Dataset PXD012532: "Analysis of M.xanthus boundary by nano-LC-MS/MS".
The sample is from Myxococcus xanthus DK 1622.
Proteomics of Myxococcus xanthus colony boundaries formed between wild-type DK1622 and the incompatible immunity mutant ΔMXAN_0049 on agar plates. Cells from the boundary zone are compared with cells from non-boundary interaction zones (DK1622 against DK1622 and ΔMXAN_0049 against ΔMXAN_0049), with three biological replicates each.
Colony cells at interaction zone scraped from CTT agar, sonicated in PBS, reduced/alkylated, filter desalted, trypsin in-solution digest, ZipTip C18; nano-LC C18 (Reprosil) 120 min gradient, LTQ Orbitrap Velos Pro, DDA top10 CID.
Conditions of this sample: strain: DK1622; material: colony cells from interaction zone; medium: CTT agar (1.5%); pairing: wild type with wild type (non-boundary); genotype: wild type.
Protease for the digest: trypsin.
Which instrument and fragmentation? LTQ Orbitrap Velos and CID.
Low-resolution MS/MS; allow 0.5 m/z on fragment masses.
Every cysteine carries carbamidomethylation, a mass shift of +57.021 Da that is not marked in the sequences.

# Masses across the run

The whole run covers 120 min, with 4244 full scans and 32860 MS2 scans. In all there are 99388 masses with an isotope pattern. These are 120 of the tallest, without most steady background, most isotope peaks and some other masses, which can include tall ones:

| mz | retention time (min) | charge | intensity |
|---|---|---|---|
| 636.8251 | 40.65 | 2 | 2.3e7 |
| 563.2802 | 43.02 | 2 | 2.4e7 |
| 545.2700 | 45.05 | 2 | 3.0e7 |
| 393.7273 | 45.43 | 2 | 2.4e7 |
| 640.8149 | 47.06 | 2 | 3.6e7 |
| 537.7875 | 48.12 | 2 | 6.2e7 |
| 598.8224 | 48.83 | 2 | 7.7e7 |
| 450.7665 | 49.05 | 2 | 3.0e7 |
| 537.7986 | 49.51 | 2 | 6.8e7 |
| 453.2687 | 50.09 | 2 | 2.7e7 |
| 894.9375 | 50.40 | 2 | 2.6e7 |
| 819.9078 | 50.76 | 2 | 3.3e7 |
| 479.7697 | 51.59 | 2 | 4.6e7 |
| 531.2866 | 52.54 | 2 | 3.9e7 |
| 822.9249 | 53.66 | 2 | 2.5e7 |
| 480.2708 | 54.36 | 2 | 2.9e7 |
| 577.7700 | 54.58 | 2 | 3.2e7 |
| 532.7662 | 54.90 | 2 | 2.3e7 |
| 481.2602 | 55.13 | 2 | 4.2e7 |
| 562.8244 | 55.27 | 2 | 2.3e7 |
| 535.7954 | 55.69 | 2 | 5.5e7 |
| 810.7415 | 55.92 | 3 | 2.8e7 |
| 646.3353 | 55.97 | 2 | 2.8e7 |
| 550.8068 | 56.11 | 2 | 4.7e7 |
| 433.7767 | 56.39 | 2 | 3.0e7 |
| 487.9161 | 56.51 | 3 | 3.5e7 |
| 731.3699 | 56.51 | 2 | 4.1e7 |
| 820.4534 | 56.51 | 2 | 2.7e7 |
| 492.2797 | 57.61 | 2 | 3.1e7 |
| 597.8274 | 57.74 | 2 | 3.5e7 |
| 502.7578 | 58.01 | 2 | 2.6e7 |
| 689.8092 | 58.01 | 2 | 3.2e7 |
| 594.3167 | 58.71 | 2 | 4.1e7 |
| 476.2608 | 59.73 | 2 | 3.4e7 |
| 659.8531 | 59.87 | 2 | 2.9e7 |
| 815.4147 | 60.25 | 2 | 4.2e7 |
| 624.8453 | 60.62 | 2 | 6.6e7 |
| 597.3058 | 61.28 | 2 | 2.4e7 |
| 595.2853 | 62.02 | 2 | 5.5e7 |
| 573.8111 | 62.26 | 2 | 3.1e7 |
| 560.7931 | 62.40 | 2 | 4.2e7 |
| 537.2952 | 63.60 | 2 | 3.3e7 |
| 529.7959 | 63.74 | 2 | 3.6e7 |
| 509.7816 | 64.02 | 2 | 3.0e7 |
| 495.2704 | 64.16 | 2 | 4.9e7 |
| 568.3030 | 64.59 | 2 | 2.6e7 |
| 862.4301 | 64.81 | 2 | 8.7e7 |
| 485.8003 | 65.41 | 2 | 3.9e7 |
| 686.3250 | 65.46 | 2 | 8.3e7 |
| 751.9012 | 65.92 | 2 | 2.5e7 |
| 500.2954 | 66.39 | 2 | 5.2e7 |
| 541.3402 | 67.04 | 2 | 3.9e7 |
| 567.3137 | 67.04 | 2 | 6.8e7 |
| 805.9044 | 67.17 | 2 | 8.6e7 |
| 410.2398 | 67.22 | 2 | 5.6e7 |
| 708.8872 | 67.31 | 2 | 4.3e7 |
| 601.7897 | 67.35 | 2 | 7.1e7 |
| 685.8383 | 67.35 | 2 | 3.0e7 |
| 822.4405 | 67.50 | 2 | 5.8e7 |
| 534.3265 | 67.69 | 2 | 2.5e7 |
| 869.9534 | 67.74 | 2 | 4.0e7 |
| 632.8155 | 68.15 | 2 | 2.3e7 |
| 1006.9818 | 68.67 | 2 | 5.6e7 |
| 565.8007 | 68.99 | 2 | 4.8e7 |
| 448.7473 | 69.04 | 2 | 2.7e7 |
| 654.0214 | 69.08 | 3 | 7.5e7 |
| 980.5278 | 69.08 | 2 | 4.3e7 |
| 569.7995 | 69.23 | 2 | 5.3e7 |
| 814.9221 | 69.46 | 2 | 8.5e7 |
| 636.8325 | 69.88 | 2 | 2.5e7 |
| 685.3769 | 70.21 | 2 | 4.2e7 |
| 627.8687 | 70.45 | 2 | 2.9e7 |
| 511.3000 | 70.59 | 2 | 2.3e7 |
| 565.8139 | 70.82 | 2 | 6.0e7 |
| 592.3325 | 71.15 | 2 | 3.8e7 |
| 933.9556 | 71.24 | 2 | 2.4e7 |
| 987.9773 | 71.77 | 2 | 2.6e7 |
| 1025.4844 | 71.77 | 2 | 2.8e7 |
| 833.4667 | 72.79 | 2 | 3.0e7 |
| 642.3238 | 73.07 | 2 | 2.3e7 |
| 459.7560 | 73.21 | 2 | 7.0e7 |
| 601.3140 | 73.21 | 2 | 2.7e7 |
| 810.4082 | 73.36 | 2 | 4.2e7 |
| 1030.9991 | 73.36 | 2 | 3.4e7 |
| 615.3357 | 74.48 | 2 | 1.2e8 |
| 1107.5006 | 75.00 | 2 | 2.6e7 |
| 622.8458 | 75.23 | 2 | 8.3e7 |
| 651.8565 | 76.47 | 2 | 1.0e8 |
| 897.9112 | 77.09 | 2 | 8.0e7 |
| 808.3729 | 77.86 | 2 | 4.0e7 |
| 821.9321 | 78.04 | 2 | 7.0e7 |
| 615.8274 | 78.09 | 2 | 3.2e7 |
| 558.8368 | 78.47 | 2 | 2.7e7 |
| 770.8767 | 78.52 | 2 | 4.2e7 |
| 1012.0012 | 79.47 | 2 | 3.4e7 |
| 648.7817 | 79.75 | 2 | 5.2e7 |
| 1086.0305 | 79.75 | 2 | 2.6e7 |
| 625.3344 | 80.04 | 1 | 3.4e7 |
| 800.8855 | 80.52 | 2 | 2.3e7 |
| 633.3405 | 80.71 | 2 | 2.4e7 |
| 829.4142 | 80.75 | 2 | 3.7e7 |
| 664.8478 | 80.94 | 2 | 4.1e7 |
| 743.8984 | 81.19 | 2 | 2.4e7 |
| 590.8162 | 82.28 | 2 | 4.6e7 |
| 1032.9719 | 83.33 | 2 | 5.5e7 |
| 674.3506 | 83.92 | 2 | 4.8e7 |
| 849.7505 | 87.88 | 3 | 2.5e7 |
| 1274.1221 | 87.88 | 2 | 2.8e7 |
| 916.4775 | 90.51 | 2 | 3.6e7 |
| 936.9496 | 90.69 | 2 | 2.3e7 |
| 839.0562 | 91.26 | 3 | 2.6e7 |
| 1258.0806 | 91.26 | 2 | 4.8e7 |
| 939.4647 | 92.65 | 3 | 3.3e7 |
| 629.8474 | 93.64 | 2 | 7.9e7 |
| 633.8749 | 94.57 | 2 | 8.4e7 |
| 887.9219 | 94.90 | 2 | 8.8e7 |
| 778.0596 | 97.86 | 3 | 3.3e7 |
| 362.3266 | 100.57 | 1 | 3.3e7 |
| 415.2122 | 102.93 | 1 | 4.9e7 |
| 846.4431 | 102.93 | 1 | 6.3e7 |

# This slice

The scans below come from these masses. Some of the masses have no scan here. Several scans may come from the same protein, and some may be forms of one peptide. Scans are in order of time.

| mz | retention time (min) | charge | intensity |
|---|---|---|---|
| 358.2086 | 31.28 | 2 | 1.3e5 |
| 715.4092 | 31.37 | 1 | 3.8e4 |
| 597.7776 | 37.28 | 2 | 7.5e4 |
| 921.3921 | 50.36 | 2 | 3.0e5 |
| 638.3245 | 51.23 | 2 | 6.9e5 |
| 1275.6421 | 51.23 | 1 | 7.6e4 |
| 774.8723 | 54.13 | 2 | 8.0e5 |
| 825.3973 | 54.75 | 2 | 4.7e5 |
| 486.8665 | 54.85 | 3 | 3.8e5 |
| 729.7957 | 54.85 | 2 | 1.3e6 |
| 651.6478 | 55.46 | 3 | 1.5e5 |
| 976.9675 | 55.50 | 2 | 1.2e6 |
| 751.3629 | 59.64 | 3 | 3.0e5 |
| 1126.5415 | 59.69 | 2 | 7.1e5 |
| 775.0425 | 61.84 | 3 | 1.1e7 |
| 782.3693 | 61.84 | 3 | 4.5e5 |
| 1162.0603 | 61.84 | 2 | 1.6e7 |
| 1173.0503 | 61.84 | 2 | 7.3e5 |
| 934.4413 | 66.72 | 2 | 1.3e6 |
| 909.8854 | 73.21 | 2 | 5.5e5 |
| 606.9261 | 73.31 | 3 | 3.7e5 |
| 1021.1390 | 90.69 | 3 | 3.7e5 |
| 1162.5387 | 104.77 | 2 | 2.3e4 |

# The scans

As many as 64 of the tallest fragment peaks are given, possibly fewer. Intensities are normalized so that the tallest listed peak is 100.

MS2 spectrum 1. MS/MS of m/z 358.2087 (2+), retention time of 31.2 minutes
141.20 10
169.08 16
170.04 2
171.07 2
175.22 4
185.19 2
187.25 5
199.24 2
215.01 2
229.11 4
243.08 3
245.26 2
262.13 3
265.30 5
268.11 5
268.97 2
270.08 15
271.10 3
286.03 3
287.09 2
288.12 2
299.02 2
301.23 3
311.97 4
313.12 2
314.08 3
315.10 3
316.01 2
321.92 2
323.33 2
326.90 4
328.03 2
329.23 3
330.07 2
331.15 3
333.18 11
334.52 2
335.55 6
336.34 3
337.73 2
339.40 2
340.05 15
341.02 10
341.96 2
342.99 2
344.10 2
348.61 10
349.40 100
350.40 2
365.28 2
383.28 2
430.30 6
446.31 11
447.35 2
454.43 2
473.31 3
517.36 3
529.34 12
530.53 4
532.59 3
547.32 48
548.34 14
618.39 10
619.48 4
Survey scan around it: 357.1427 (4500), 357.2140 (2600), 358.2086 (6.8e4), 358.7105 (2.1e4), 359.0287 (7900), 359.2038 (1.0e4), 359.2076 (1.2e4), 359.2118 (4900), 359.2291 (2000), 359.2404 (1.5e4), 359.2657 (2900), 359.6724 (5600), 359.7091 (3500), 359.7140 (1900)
Peak identities:
y1+ +R	175.22
y2+ +S	262.13
y3+ +A	333.18
y4+ +L	446.31
y5+ +T	547.32
y6+ +A	618.39
b2+ +PA	169.08
b3+ +T	270.08
y5-H2O+	529.34
b4-H2O+	365.28
a2+	141.20
precursor-H2O++	349.40
y4+ iso1	447.35
y5-H2O+ iso1	530.53
y5+ iso1	548.34
y6+ iso1	619.48
ID: PATLASR
Match probability: 0.99
Lower-ranked matches: -
From: Putative lipoprotein MlpA (mlpA, P38371)

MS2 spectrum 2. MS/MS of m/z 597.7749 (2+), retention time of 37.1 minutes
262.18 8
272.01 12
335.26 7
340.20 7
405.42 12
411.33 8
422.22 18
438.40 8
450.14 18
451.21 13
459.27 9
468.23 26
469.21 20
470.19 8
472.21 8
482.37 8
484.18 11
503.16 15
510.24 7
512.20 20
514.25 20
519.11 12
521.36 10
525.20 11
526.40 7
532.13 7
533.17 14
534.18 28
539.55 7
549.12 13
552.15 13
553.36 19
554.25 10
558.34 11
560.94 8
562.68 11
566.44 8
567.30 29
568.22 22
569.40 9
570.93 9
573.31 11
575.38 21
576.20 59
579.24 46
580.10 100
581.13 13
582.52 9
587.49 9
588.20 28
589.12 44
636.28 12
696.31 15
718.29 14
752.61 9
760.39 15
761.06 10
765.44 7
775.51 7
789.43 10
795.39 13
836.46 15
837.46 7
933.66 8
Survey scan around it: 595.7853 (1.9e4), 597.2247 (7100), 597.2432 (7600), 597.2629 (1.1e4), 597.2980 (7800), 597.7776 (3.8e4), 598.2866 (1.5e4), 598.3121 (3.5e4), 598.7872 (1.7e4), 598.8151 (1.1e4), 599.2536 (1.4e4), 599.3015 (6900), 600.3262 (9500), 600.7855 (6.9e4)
Peak identities:
y2+ +DQ	262.18
y5+ +TSA	521.36
b5+	472.21
b6+ +T	573.31
b8+ +TT	775.51
b10+ +SA	933.66
precursor-H2O++	589.12
ID: AIADTTTTSADQ
Match probability: 0.35
Lower-ranked matches: -
From: Putative lipoprotein MlpA (mlpA, P38371), if the peptide is right

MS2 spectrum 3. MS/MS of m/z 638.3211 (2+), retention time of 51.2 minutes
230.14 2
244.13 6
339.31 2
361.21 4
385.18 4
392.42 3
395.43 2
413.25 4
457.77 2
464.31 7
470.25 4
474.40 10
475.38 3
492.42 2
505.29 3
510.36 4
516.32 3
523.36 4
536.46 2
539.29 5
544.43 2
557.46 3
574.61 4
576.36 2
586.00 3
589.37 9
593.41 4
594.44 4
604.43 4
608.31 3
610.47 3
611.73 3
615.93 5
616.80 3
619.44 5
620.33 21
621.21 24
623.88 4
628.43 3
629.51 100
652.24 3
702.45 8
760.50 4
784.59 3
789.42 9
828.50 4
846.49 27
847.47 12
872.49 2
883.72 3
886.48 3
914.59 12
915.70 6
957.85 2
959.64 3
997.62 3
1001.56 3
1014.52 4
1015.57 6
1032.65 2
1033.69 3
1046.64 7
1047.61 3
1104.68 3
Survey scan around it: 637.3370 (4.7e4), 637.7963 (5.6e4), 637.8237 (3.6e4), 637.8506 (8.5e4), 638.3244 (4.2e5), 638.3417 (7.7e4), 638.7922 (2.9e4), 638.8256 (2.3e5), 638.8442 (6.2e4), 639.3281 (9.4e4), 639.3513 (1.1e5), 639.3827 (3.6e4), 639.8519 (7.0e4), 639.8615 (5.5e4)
Peak identities:
y4+	474.40
y5+ +D	589.37
y6+ +L	702.45
y7+ +S	789.42
y8+ +G	846.49
y9+ +L	959.64
y10+ +S	1046.64
b2+ +QT	230.14
b10+	1032.65
y8-H2O+	828.50
b4-NH3+	413.25
b5-NH3+	470.25
b9-NH3+	886.48
b10-H2O+	1014.52
b10-NH3+	1015.57
precursor-H2O++	629.51
y4+ iso1	475.38
y8+ iso1	847.47
y10+ iso1	1047.61
ID: QTSLGSLDTEPK
Match probability: 0.99
Lower-ranked matches: -
From: Putative lipoprotein MlpA (mlpA, P38371)

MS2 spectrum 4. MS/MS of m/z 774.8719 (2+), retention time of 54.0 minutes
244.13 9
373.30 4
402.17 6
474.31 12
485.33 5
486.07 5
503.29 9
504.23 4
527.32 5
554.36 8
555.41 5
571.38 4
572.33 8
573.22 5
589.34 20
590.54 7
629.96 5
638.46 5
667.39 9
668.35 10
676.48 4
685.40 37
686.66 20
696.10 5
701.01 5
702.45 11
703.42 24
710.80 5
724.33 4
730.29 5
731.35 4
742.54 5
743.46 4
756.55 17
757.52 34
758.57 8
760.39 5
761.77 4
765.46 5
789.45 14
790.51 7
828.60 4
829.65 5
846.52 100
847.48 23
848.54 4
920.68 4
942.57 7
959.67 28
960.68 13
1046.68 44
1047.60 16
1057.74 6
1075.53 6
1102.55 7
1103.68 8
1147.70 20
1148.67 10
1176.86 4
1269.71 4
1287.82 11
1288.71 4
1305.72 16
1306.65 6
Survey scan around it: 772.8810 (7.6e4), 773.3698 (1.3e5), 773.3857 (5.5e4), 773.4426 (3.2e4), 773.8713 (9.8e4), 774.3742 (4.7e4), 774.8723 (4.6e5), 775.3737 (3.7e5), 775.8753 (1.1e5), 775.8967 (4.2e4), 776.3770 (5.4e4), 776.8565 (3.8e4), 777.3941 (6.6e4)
Relative to scan 3, this peptide measures about 273.10 Da heavier. Shared peaks include scan 3's y4+, y5+, y6+, y7+, y8+, y9+ and y10+. Shifted by that mass: that scan's b2+ to 503.29 (b5+ here), b10+ to 1305.72 (b13+ here).
Peak identities:
y2+ +PK	244.13
y3+ +E	373.30
y4+ +T	474.31
y5+ +D	589.34
y6+ +L	702.45
y7+ +S	789.45
y8+ +G	846.52
y9+ +L	959.67
y10+ +S	1046.68
y11+ +T	1147.70
y12++ +Q	638.46
y13++ +D	696.10
b4+	402.17
b5+ +T	503.29
b7+ +SL	703.42
b8+ +G	760.39
b9+ +S	847.48
b11+ +LD	1075.53
b13+ +TE	1305.72
y5-H2O+	571.38
y8-H2O+	828.60
b5-H2O+	485.33
b8-H2O+	742.54
b6-H2O+ or y5-NH3+	572.33
b7-H2O+ or y6-NH3+	685.40
b5+ iso1	504.23
y5+ iso1	590.54
y7+ iso1	790.51
b9+ iso1	848.54
y9+ iso1	960.68
y10+ iso1	1047.60
y11+ iso1	1148.67
b13+ iso1	1306.65
ID: SADQTSLGSLDTEPK
Match probability: 0.99
Lower-ranked matches: -
From: Putative lipoprotein MlpA (mlpA, P38371)

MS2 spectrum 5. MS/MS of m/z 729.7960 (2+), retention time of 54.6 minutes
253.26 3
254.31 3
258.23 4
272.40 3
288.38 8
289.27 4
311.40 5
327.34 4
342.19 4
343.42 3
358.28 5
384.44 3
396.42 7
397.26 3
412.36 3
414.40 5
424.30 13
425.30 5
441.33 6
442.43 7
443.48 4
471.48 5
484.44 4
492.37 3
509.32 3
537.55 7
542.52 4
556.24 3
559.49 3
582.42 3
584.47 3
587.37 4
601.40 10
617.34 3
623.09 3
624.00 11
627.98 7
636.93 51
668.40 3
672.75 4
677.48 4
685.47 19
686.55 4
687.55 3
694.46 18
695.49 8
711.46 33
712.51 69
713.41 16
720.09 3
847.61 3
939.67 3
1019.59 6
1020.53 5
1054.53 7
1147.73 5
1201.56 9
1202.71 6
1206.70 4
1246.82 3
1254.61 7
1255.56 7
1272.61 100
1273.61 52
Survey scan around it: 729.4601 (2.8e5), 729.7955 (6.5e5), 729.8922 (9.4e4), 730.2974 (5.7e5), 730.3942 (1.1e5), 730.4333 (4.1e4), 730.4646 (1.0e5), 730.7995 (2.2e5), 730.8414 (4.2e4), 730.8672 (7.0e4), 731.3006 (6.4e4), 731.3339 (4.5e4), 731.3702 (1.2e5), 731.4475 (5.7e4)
Peak identities:
y3+ +APA	258.23
y11+	1206.70
b2+ +DH	253.26
b9+	1054.53
b10+ +F	1201.56
b10++	601.40
b11+ +A	1272.61
b11++	636.93
b12++ +P	685.47
b11-H2O+	1254.61
b11-NH3+	1255.56
b10+ iso1	1202.71
b11+ iso1	1273.61
ID: DHGFCHANDFAPA
Match probability: 0.99
Lower-ranked matches: -
From: Putative lipoprotein MlpA (mlpA, P38371)

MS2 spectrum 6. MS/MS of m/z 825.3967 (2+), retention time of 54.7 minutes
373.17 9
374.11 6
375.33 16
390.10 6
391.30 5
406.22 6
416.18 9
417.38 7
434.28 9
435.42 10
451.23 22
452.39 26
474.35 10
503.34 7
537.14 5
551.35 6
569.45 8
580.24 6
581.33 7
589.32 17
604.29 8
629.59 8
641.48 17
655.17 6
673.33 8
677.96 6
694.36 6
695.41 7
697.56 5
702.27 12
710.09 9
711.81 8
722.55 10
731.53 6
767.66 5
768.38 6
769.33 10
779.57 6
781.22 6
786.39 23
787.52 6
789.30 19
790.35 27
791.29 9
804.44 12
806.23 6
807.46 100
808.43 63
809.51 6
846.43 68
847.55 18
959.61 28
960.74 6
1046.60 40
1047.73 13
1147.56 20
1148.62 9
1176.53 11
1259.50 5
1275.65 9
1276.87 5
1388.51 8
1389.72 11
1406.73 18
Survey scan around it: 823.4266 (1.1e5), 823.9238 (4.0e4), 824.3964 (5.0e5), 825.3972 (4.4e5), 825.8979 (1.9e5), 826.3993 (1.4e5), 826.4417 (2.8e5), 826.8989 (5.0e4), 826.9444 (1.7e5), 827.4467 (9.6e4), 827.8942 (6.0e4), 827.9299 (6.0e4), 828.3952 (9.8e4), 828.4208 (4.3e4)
Compared with scan 4, this peptide measures about 101.05 Da heavier. Shared peaks include that scan's y4+, y5+, y6+, y7+, y8+, y9+, y10+ and y11+. Moved by the same mass: scan 4's b4+ to 503.34 (b5+ here), b5+ to 604.29 (b6+ here), b7+ to 804.44 (b8+ here), b11+ to 1176.53 (b12+ here), b13+ to 1406.73 (b14+ here).
Peak identities:
y3+ +EPK	373.17
y4+ +T	474.35
y5+ +D	589.32
y6+ +L	702.27
y7+ +S	789.30
y8+ +G	846.43
y9+ +L	959.61
y10+ +S	1046.60
y11+ +T	1147.56
y12+ +Q	1275.65
y14++ +AD	731.53
b4+	375.33
b5+ +Q	503.34
b6+ +T	604.29
b8+ +SL	804.44
b12+	1176.53
b14+ +TE	1406.73
y12-H2O++	629.59
y14-H2O++	722.55
b7-H2O+	673.33
b8-H2O+	786.39
b13-H2O+	1259.50
b14-NH3+	1389.72
y8+ iso1	847.55
y9+ iso1	960.74
y10+ iso1	1047.73
y11+ iso1	1148.62
ID: TSADQTSLGSLDTEPK
Match probability: 0.99
Lower-ranked matches: -
From: Putative lipoprotein MlpA (mlpA, P38371)

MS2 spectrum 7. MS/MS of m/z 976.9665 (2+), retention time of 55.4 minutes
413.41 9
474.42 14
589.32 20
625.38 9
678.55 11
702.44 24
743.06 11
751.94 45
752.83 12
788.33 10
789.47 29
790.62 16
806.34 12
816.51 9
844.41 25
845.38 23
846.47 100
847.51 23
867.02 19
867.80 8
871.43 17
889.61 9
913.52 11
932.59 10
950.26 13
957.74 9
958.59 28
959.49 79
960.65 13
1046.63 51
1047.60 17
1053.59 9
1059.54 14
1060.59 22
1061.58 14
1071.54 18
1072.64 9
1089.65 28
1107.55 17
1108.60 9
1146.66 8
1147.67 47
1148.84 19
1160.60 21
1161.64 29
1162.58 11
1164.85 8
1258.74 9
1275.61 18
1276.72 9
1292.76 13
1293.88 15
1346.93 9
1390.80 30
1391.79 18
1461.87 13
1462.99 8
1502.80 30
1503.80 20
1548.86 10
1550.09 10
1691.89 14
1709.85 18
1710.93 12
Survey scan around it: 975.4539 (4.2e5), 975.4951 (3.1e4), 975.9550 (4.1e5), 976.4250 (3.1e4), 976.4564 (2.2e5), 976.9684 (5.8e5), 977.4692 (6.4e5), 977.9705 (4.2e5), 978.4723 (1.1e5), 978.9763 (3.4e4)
Relative to scan 6, the neutral mass is about 303.14 Da heavier. Recurring here: scan 6's y5+, y6+, y7+, y8+, y9+, y10+, y11+ and y12+. Shifted by that mass: scan 6's b5+ to 806.34 (b8+ here), b8+ to 1107.55 (b11+ here), b14+ to 1709.85 (b17+ here).
Peak identities:
y4+	474.42
y5+ +D	589.32
y6+ +L	702.44
y7+ +S	789.47
y8+ +G	846.47
y9+ +L	959.49
y10+ +S	1046.63
y11+ +T	1147.67
y12+ +Q	1275.61
y13+ +D	1390.80
y14+ +A	1461.87
y15+ +S	1548.86
b8+	806.34
b11+ +TSL	1107.55
b17+	1709.85
b8-H2O+	788.33
b11-H2O+	1089.65
b12-H2O+	1146.66
b17-H2O+	1691.89
y7+ iso1	790.62
y8+ iso1	847.51
y9+ iso1	960.65
y10+ iso1	1047.60
b11+ iso1	1108.60
y11+ iso1	1148.84
y12+ iso1	1276.72
y13+ iso1	1391.79
y14+ iso1	1462.99
b17+ iso1	1710.93
ID: TTTTSADQTSLGSLDTEPK
Match probability: 0.99
Lower-ranked matches: -
From: Putative lipoprotein MlpA (mlpA, P38371)

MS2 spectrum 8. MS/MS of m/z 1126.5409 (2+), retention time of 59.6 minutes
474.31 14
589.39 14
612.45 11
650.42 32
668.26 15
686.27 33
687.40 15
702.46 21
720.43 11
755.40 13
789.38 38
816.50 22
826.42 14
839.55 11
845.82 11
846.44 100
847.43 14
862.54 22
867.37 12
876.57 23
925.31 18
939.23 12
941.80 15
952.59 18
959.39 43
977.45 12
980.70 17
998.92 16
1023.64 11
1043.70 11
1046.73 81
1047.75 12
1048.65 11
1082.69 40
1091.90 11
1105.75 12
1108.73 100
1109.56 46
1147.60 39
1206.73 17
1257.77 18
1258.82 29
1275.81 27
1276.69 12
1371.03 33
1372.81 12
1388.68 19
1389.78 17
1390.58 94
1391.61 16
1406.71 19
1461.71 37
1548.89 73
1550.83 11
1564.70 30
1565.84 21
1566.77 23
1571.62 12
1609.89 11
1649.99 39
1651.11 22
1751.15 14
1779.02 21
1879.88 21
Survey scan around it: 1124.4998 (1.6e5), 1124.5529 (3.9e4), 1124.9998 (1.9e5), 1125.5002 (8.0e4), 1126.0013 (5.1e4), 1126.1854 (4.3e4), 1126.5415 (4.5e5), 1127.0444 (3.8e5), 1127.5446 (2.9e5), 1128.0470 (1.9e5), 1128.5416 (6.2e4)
Relative to scan 7, the neutral mass is about 299.15 Da heavier. Recurring here: scan 7's y8+, y9+, y10+, y11+, y12+, y13+, y14+ and y15+. Moved by the same mass: scan 7's b8+ to 1105.75 (b11+ here), b11+ to 1406.71 (b14+ here).
Peak identities:
y4+	474.31
y5+ +D	589.39
y6+ +L	702.46
y7+ +S	789.38
y8+ +G	846.44
y9+ +L	959.39
y10+ +S	1046.73
y11+ +T	1147.60
y12+ +Q	1275.81
y13+ +D	1390.58
y14+ +A	1461.71
y15+ +S	1548.89
y16+ +T	1649.99
b9+	862.54
b10+ +D	977.45
b11+ +Q	1105.75
b12+ +T	1206.73
b14+ +SL	1406.71
b16+ +GS	1550.83
b18+ +LD	1779.02
b19+ +T	1879.88
b7-H2O+	686.27
b14-H2O+	1388.68
b7-H2O+ iso1	687.40
y8+ iso1	847.43
y10+ iso1	1047.75
y12+ iso1	1276.69
b14-H2O+ iso1	1389.78
y13+ iso1	1391.61
y16+ iso1	1651.11
ID: IADTTTTSADQTSLGSLDTEPK
Match probability: 0.99
Lower-ranked matches: -
From: Putative lipoprotein MlpA (mlpA, P38371)

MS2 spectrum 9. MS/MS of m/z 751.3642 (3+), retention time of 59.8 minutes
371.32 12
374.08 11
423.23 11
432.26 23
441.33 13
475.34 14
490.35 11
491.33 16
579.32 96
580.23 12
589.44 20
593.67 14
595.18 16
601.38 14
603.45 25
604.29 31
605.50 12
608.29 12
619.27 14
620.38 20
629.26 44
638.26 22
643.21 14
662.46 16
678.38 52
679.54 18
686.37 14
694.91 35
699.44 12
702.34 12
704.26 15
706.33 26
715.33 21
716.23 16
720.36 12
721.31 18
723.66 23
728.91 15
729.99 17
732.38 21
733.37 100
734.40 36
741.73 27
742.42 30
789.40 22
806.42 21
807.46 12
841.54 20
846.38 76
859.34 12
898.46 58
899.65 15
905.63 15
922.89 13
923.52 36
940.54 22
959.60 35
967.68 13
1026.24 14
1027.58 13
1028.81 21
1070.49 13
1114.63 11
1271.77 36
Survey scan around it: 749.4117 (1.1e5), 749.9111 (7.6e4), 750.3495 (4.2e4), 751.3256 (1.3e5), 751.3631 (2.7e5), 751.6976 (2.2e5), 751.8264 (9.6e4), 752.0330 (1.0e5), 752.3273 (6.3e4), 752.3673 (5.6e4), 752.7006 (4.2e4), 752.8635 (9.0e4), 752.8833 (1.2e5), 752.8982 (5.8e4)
The same neutral mass as scan 8, at another charge and at about the same time. Shared peaks include scan 8's y5+, y6+, y7+, y8+ and y9+.
Peak identities:
y5+	589.44
y6+ +L	702.34
y7+ +S	789.40
y8+ +G	846.38
y9+ +L	959.60
y21++	1070.49
b6+	603.45
b15++	732.38
b19++	940.54
b7-H2O+	686.37
b14-H2O++	694.91
y12++ or b13-H2O++	638.26
b7+ or b14++	704.26
ID: IADTTTTSADQTSLGSLDTEPK
Match probability: 0.90
Lower-ranked matches: -
From: Putative lipoprotein MlpA (mlpA, P38371)

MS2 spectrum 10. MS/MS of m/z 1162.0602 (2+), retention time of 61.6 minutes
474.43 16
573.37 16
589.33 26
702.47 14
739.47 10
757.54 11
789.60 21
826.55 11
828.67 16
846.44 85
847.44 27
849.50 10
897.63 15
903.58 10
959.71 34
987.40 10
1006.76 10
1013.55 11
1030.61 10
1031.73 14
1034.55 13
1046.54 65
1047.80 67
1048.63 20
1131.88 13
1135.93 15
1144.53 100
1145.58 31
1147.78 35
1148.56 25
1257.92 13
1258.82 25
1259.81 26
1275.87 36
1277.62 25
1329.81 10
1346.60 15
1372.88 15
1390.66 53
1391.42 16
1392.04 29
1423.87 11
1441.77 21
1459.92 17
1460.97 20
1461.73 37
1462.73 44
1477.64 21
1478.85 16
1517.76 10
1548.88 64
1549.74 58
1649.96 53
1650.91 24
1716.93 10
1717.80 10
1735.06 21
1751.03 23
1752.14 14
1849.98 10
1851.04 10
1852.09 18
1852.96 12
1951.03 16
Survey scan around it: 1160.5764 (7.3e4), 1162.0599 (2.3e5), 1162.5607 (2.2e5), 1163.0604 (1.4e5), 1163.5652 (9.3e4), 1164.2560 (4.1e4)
Against scan 9, the neutral mass is about 71.04 Da heavier. Shared peaks include scan 9's y5+, y6+, y7+, y8+ and y9+.
Peak identities:
y4+	474.43
y5+ +D	589.33
y6+ +L	702.47
y7+ +S	789.60
y8+ +G	846.44
y9+ +L	959.71
y10+ +S	1046.54
y11+ +T	1147.78
y12+ +Q	1275.87
y13+ +D	1390.66
y14+ +A	1461.73
y15+ +S	1548.88
y16+ +T	1649.96
y17+ +T	1751.03
y18+ +T	1852.09
y20++ +DT	1034.55
b6+	573.37
b13+	1277.62
b15+ +SL	1477.64
b18+ +GSL	1735.06
b19+ +D	1849.98
b20+ +T	1951.03
b8-H2O+	757.54
b11-H2O+	1030.61
b13-H2O+	1259.81
b14-H2O+	1346.60
b15-H2O+	1459.92
b16-NH3+	1517.76
b18-H2O+	1716.93
y8+ iso1	847.44
y15+ iso1	1549.74
y16+ iso1	1650.91
b18-H2O+ iso1	1717.80
y17+ iso1	1752.14
b19+ iso1	1851.04
y18+ iso1	1852.96
ID: AIADTTTTSADQTSLGSLDTEPK
Match probability: 0.99
Lower-ranked matches: -
From: Putative lipoprotein MlpA (mlpA, P38371)

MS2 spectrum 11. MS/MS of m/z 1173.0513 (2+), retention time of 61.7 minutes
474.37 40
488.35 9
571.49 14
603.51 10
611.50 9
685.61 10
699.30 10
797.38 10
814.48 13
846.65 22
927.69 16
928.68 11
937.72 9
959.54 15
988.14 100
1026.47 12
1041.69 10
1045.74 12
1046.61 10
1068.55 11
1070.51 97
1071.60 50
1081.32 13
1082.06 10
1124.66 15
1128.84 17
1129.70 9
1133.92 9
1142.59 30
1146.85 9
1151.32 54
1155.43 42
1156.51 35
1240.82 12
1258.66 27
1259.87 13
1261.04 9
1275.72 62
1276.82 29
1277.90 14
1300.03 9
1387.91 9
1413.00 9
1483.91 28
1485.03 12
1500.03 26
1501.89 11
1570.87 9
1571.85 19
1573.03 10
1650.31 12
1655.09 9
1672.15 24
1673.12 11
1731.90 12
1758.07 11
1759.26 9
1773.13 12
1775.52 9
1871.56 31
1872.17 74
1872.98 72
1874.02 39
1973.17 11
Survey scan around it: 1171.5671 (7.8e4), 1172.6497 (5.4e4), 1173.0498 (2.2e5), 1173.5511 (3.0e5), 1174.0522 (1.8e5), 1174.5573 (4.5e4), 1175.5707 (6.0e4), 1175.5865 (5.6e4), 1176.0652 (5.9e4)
Against scan 10, this peptide measures about 21.98 Da heavier. Shared peaks include that scan's y4+, y8+, y9+ and y12+. Shifted by that mass: that scan's b15+ to 1500.03, b19+ to 1872.17, b20+ to 1973.17, y13+ to 1413.00, y14+ to 1483.91.
Peak identities:
y4+	474.37
y8+	846.65
y9+ +L	959.54
y12+ +QTS	1275.72
y13+ +D(+21.98)	1413.00
y14+ +A	1483.91
y15+ +S	1570.87
y16+ +T	1672.15
y17+ +T	1773.13
y18+ +T	1874.02
y18++	937.72
y19++ +T	988.14
y20++ +D	1045.74
y21++ +A	1081.32
b11+	1070.51
b15+	1500.03
b19+	1872.17
b20+ +T	1973.17
y5-H2O+	571.49
y22-H2O++	1128.84
b11+ iso1	1071.60
y12+ iso1	1276.82
y14+ iso1	1485.03
y16+ iso1	1673.12
b19+ iso1	1872.98
ID: AIADTTTTSADQTSLGSLDTEPK, carrying a sodium ion in place of a proton (+21.982 Da) at an undetermined site
Match probability: 0.90
Lower-ranked matches: -
From: Putative lipoprotein MlpA (mlpA, P38371)

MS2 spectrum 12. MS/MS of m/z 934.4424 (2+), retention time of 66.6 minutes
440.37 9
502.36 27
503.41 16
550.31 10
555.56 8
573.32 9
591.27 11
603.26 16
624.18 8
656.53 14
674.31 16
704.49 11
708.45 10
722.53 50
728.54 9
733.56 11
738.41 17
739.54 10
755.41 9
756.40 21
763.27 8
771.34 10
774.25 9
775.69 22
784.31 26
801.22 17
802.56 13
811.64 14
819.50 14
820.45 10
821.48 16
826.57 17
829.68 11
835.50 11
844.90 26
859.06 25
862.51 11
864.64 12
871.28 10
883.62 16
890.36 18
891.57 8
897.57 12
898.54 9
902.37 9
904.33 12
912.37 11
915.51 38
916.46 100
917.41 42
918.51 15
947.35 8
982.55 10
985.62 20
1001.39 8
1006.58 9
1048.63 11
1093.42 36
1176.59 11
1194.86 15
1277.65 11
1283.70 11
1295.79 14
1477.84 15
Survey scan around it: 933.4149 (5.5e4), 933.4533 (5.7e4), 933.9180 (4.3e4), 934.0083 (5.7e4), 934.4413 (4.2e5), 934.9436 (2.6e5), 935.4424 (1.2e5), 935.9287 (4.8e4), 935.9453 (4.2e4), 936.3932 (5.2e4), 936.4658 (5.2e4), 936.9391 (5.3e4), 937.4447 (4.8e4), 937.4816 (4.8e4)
Compared with scan 10, the neutral mass is about 455.24 Da lighter. The peaks in common include scan 10's b6+, b13+ and b15+. Shifted by that mass: that scan's y10+ to 591.27 (y6+ here), y14+ to 1006.58 (y10+ here), y15+ to 1093.42 (y11+ here), y16+ to 1194.86 (y12+ here), y17+ to 1295.79 (y13+ here).
Peak identities:
y6+	591.27
y10+	1006.58
y11+ +S	1093.42
y12+ +T	1194.86
y13+ +T	1295.79
b6+	573.32
b7+ +T	674.31
b8+ +T	775.69
b9+ +S	862.51
b11+ +AD	1048.63
b12+ +Q	1176.59
b13+ +T	1277.65
b15+ +SL	1477.84
y8-H2O+	802.56
b6-H2O+	555.56
b7-H2O+	656.53
b10-H2O+	915.51
ID: AIADTTTTSADQTSLGSLD
Match probability: 0.90
Lower-ranked matches: -
From: Putative lipoprotein MlpA (mlpA, P38371)

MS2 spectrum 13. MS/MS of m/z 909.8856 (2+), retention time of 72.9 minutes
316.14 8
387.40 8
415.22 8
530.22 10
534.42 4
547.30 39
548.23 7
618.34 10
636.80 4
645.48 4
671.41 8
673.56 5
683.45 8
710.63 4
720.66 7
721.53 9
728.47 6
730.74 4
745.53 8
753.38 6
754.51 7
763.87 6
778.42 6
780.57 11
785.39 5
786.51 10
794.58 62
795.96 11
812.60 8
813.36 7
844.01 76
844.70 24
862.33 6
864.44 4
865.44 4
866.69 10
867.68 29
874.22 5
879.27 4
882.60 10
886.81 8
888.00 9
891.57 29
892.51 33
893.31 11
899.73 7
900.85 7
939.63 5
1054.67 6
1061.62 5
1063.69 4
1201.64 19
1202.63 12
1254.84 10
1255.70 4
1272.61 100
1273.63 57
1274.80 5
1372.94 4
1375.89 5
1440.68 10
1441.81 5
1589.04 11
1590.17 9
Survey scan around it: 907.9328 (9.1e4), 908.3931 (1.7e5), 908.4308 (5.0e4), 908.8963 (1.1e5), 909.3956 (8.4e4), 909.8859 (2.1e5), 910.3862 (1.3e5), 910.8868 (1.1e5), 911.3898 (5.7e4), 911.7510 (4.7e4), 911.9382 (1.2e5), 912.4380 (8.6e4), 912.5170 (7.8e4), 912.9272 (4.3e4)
Relative to scan 5, this peptide measures about 360.18 Da heavier. Shared peaks include that scan's b9+, b10+ and b11+. Moved by the same mass: that scan's y3+ to 618.34 (y6+ here).
Peak identities:
y5+	547.30
y6+ +A	618.34
b6+	754.51
b8+ +AN	939.63
b9+ +D	1054.67
b10+ +F	1201.64
b11+ +A	1272.61
b13+ +PA	1440.68
b14++ +F	794.58
b15++ +V	844.01
y5-NH3+	530.22
y5+ iso1	548.23
b11+ iso1	1273.63
b13+ iso1	1441.81
ID: DHGFCHANDFAPAFVN
Match probability: 0.99
Lower-ranked matches: -
From: Putative lipoprotein MlpA (mlpA, P38371)

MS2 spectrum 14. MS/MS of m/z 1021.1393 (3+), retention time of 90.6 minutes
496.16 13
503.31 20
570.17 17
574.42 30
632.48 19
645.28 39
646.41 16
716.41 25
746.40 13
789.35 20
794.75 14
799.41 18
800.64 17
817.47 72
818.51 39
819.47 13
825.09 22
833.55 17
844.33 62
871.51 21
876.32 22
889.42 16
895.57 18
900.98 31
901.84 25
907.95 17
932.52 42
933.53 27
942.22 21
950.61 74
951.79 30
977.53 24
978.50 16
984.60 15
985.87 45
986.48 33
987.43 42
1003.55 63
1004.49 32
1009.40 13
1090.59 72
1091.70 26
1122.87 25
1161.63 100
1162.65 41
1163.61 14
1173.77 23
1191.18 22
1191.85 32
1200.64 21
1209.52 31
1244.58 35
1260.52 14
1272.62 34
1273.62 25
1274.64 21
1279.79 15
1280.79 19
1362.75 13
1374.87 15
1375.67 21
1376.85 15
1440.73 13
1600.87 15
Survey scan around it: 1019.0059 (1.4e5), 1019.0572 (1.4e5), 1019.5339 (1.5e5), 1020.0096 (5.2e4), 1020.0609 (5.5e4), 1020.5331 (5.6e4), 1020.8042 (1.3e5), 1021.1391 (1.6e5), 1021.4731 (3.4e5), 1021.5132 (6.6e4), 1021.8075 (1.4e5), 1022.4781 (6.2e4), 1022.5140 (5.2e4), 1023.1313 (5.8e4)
Peak identities:
y4+	503.31
y5+ +A	574.42
y6+ +A	645.28
y7+ +A	716.41
y8+ +T	817.47
y9+ +D	932.52
y11+ +AS	1090.59
y12+ +A	1161.63
y14+ +N(+0.98)V	1375.67
y18++	895.57
b11+	1272.62
b13+ +PA	1440.73
b14++ +F	794.75
b15++ +V	844.33
b18++ +N(+0.98)VA	986.48
b21++ +ASD	1122.87
b22++ +T	1173.77
b24++ +AA	1244.58
y6+ iso1	646.41
y8+ iso1	818.51
y9+ iso1	933.53
y11+ iso1	1091.70
y12+ iso1	1162.65
b11+ iso1	1273.62
ID: DHGFCHANDFAPAFVN(+0.98)VAASDTAAANTIR
Match probability: 0.45
Lower-ranked matches: DHGFCHAN(+0.98)DFAPAFVNVAASDTAAANTIR 0.15; DHGFCHANDFAPAFVNVAASDTAAANTIR picked at isotope +1 0.05
From: Putative lipoprotein MlpA (mlpA, P38371), if the peptide is right

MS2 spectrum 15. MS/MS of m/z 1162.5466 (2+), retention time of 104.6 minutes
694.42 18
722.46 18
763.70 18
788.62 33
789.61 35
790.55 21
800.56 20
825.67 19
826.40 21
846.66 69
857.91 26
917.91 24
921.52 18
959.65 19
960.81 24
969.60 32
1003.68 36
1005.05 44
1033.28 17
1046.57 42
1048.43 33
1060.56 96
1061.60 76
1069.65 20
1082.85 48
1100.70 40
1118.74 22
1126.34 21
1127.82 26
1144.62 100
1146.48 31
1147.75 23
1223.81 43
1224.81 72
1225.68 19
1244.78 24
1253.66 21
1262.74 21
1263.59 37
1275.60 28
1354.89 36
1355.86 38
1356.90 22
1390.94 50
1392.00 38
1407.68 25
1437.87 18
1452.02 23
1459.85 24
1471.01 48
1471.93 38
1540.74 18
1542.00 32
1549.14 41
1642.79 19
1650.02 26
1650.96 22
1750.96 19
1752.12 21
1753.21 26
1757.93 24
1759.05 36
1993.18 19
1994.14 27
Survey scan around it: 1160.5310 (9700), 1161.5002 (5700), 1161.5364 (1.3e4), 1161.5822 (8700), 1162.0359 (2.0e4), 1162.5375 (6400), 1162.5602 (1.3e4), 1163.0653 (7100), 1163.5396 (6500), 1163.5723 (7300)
Peak identities:
y7+	789.61
y8+ +G	846.66
y9+ +L	959.65
y10+ +S	1046.57
y11+ +T	1147.75
y12+ +Q	1275.60
y13+ +D	1390.94
y15+ +SA	1549.14
y16+ +T	1650.02
y16++	825.67
y17+ +T	1750.96
b11+	1048.43
b15-H2O+	1459.85
y7+ iso1	790.55
y13+ iso1	1392.00
y16+ iso1	1650.96
y17+ iso1	1752.12
ID: AIADTTTTSADQTSLGSLDTEPK picked at isotope +1
Match probability: 0.90
Lower-ranked matches: -
From: Putative lipoprotein MlpA (mlpA, P38371)

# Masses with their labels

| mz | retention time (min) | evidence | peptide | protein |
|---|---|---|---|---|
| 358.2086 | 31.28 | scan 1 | PATLASR | mlpA |
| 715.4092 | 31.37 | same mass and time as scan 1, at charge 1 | PATLASR | mlpA |
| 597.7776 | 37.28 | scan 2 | AIADTTTTSADQ (only a guess) | mlpA, if the peptide is right |
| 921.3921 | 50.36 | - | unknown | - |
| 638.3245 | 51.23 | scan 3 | QTSLGSLDTEPK | mlpA |
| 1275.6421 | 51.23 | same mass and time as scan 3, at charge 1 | QTSLGSLDTEPK | mlpA |
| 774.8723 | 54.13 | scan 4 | SADQTSLGSLDTEPK | mlpA |
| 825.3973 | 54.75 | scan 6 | TSADQTSLGSLDTEPK | mlpA |
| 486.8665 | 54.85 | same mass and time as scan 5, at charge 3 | DHGFCHANDFAPA | mlpA |
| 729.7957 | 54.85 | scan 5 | DHGFCHANDFAPA | mlpA |
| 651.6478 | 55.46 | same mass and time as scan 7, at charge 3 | TTTTSADQTSLGSLDTEPK | mlpA |
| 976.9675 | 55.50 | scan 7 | TTTTSADQTSLGSLDTEPK | mlpA |
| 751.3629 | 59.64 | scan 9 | IADTTTTSADQTSLGSLDTEPK | mlpA |
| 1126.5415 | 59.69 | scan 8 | IADTTTTSADQTSLGSLDTEPK | mlpA |
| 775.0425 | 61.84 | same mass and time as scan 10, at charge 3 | AIADTTTTSADQTSLGSLDTEPK | mlpA |
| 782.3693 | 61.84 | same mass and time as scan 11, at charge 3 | AIADTTTTSADQTSLGSLDTEPK with a sodium ion in place of a proton (+21.982 Da) (unlocalised) | mlpA |
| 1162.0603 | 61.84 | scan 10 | AIADTTTTSADQTSLGSLDTEPK | mlpA |
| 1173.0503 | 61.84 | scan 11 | AIADTTTTSADQTSLGSLDTEPK plus a sodium ion in place of a proton (+21.982 Da), site not determined | mlpA |
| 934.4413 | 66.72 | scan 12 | AIADTTTTSADQTSLGSLD | mlpA |
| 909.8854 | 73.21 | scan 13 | DHGFCHANDFAPAFVN | mlpA |
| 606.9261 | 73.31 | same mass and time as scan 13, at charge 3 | DHGFCHANDFAPAFVN | mlpA |
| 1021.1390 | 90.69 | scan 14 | DHGFCHANDFAPAFVN(+0.98)VAASDTAAANTIR (only a guess) | mlpA, if the peptide is right |
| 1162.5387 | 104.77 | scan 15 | AIADTTTTSADQTSLGSLDTEPK picked at isotope +1 | mlpA |

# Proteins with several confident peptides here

- Scans 1, 3, 4, 5, 6, 7, 8, 9, 10, 11, 12, 13 and 15: 10 peptides of Putative lipoprotein MlpA (mlpA, P38371). These scans cover residues 86-131 of its 236 residues. Scans 2 and 14 may belong here too.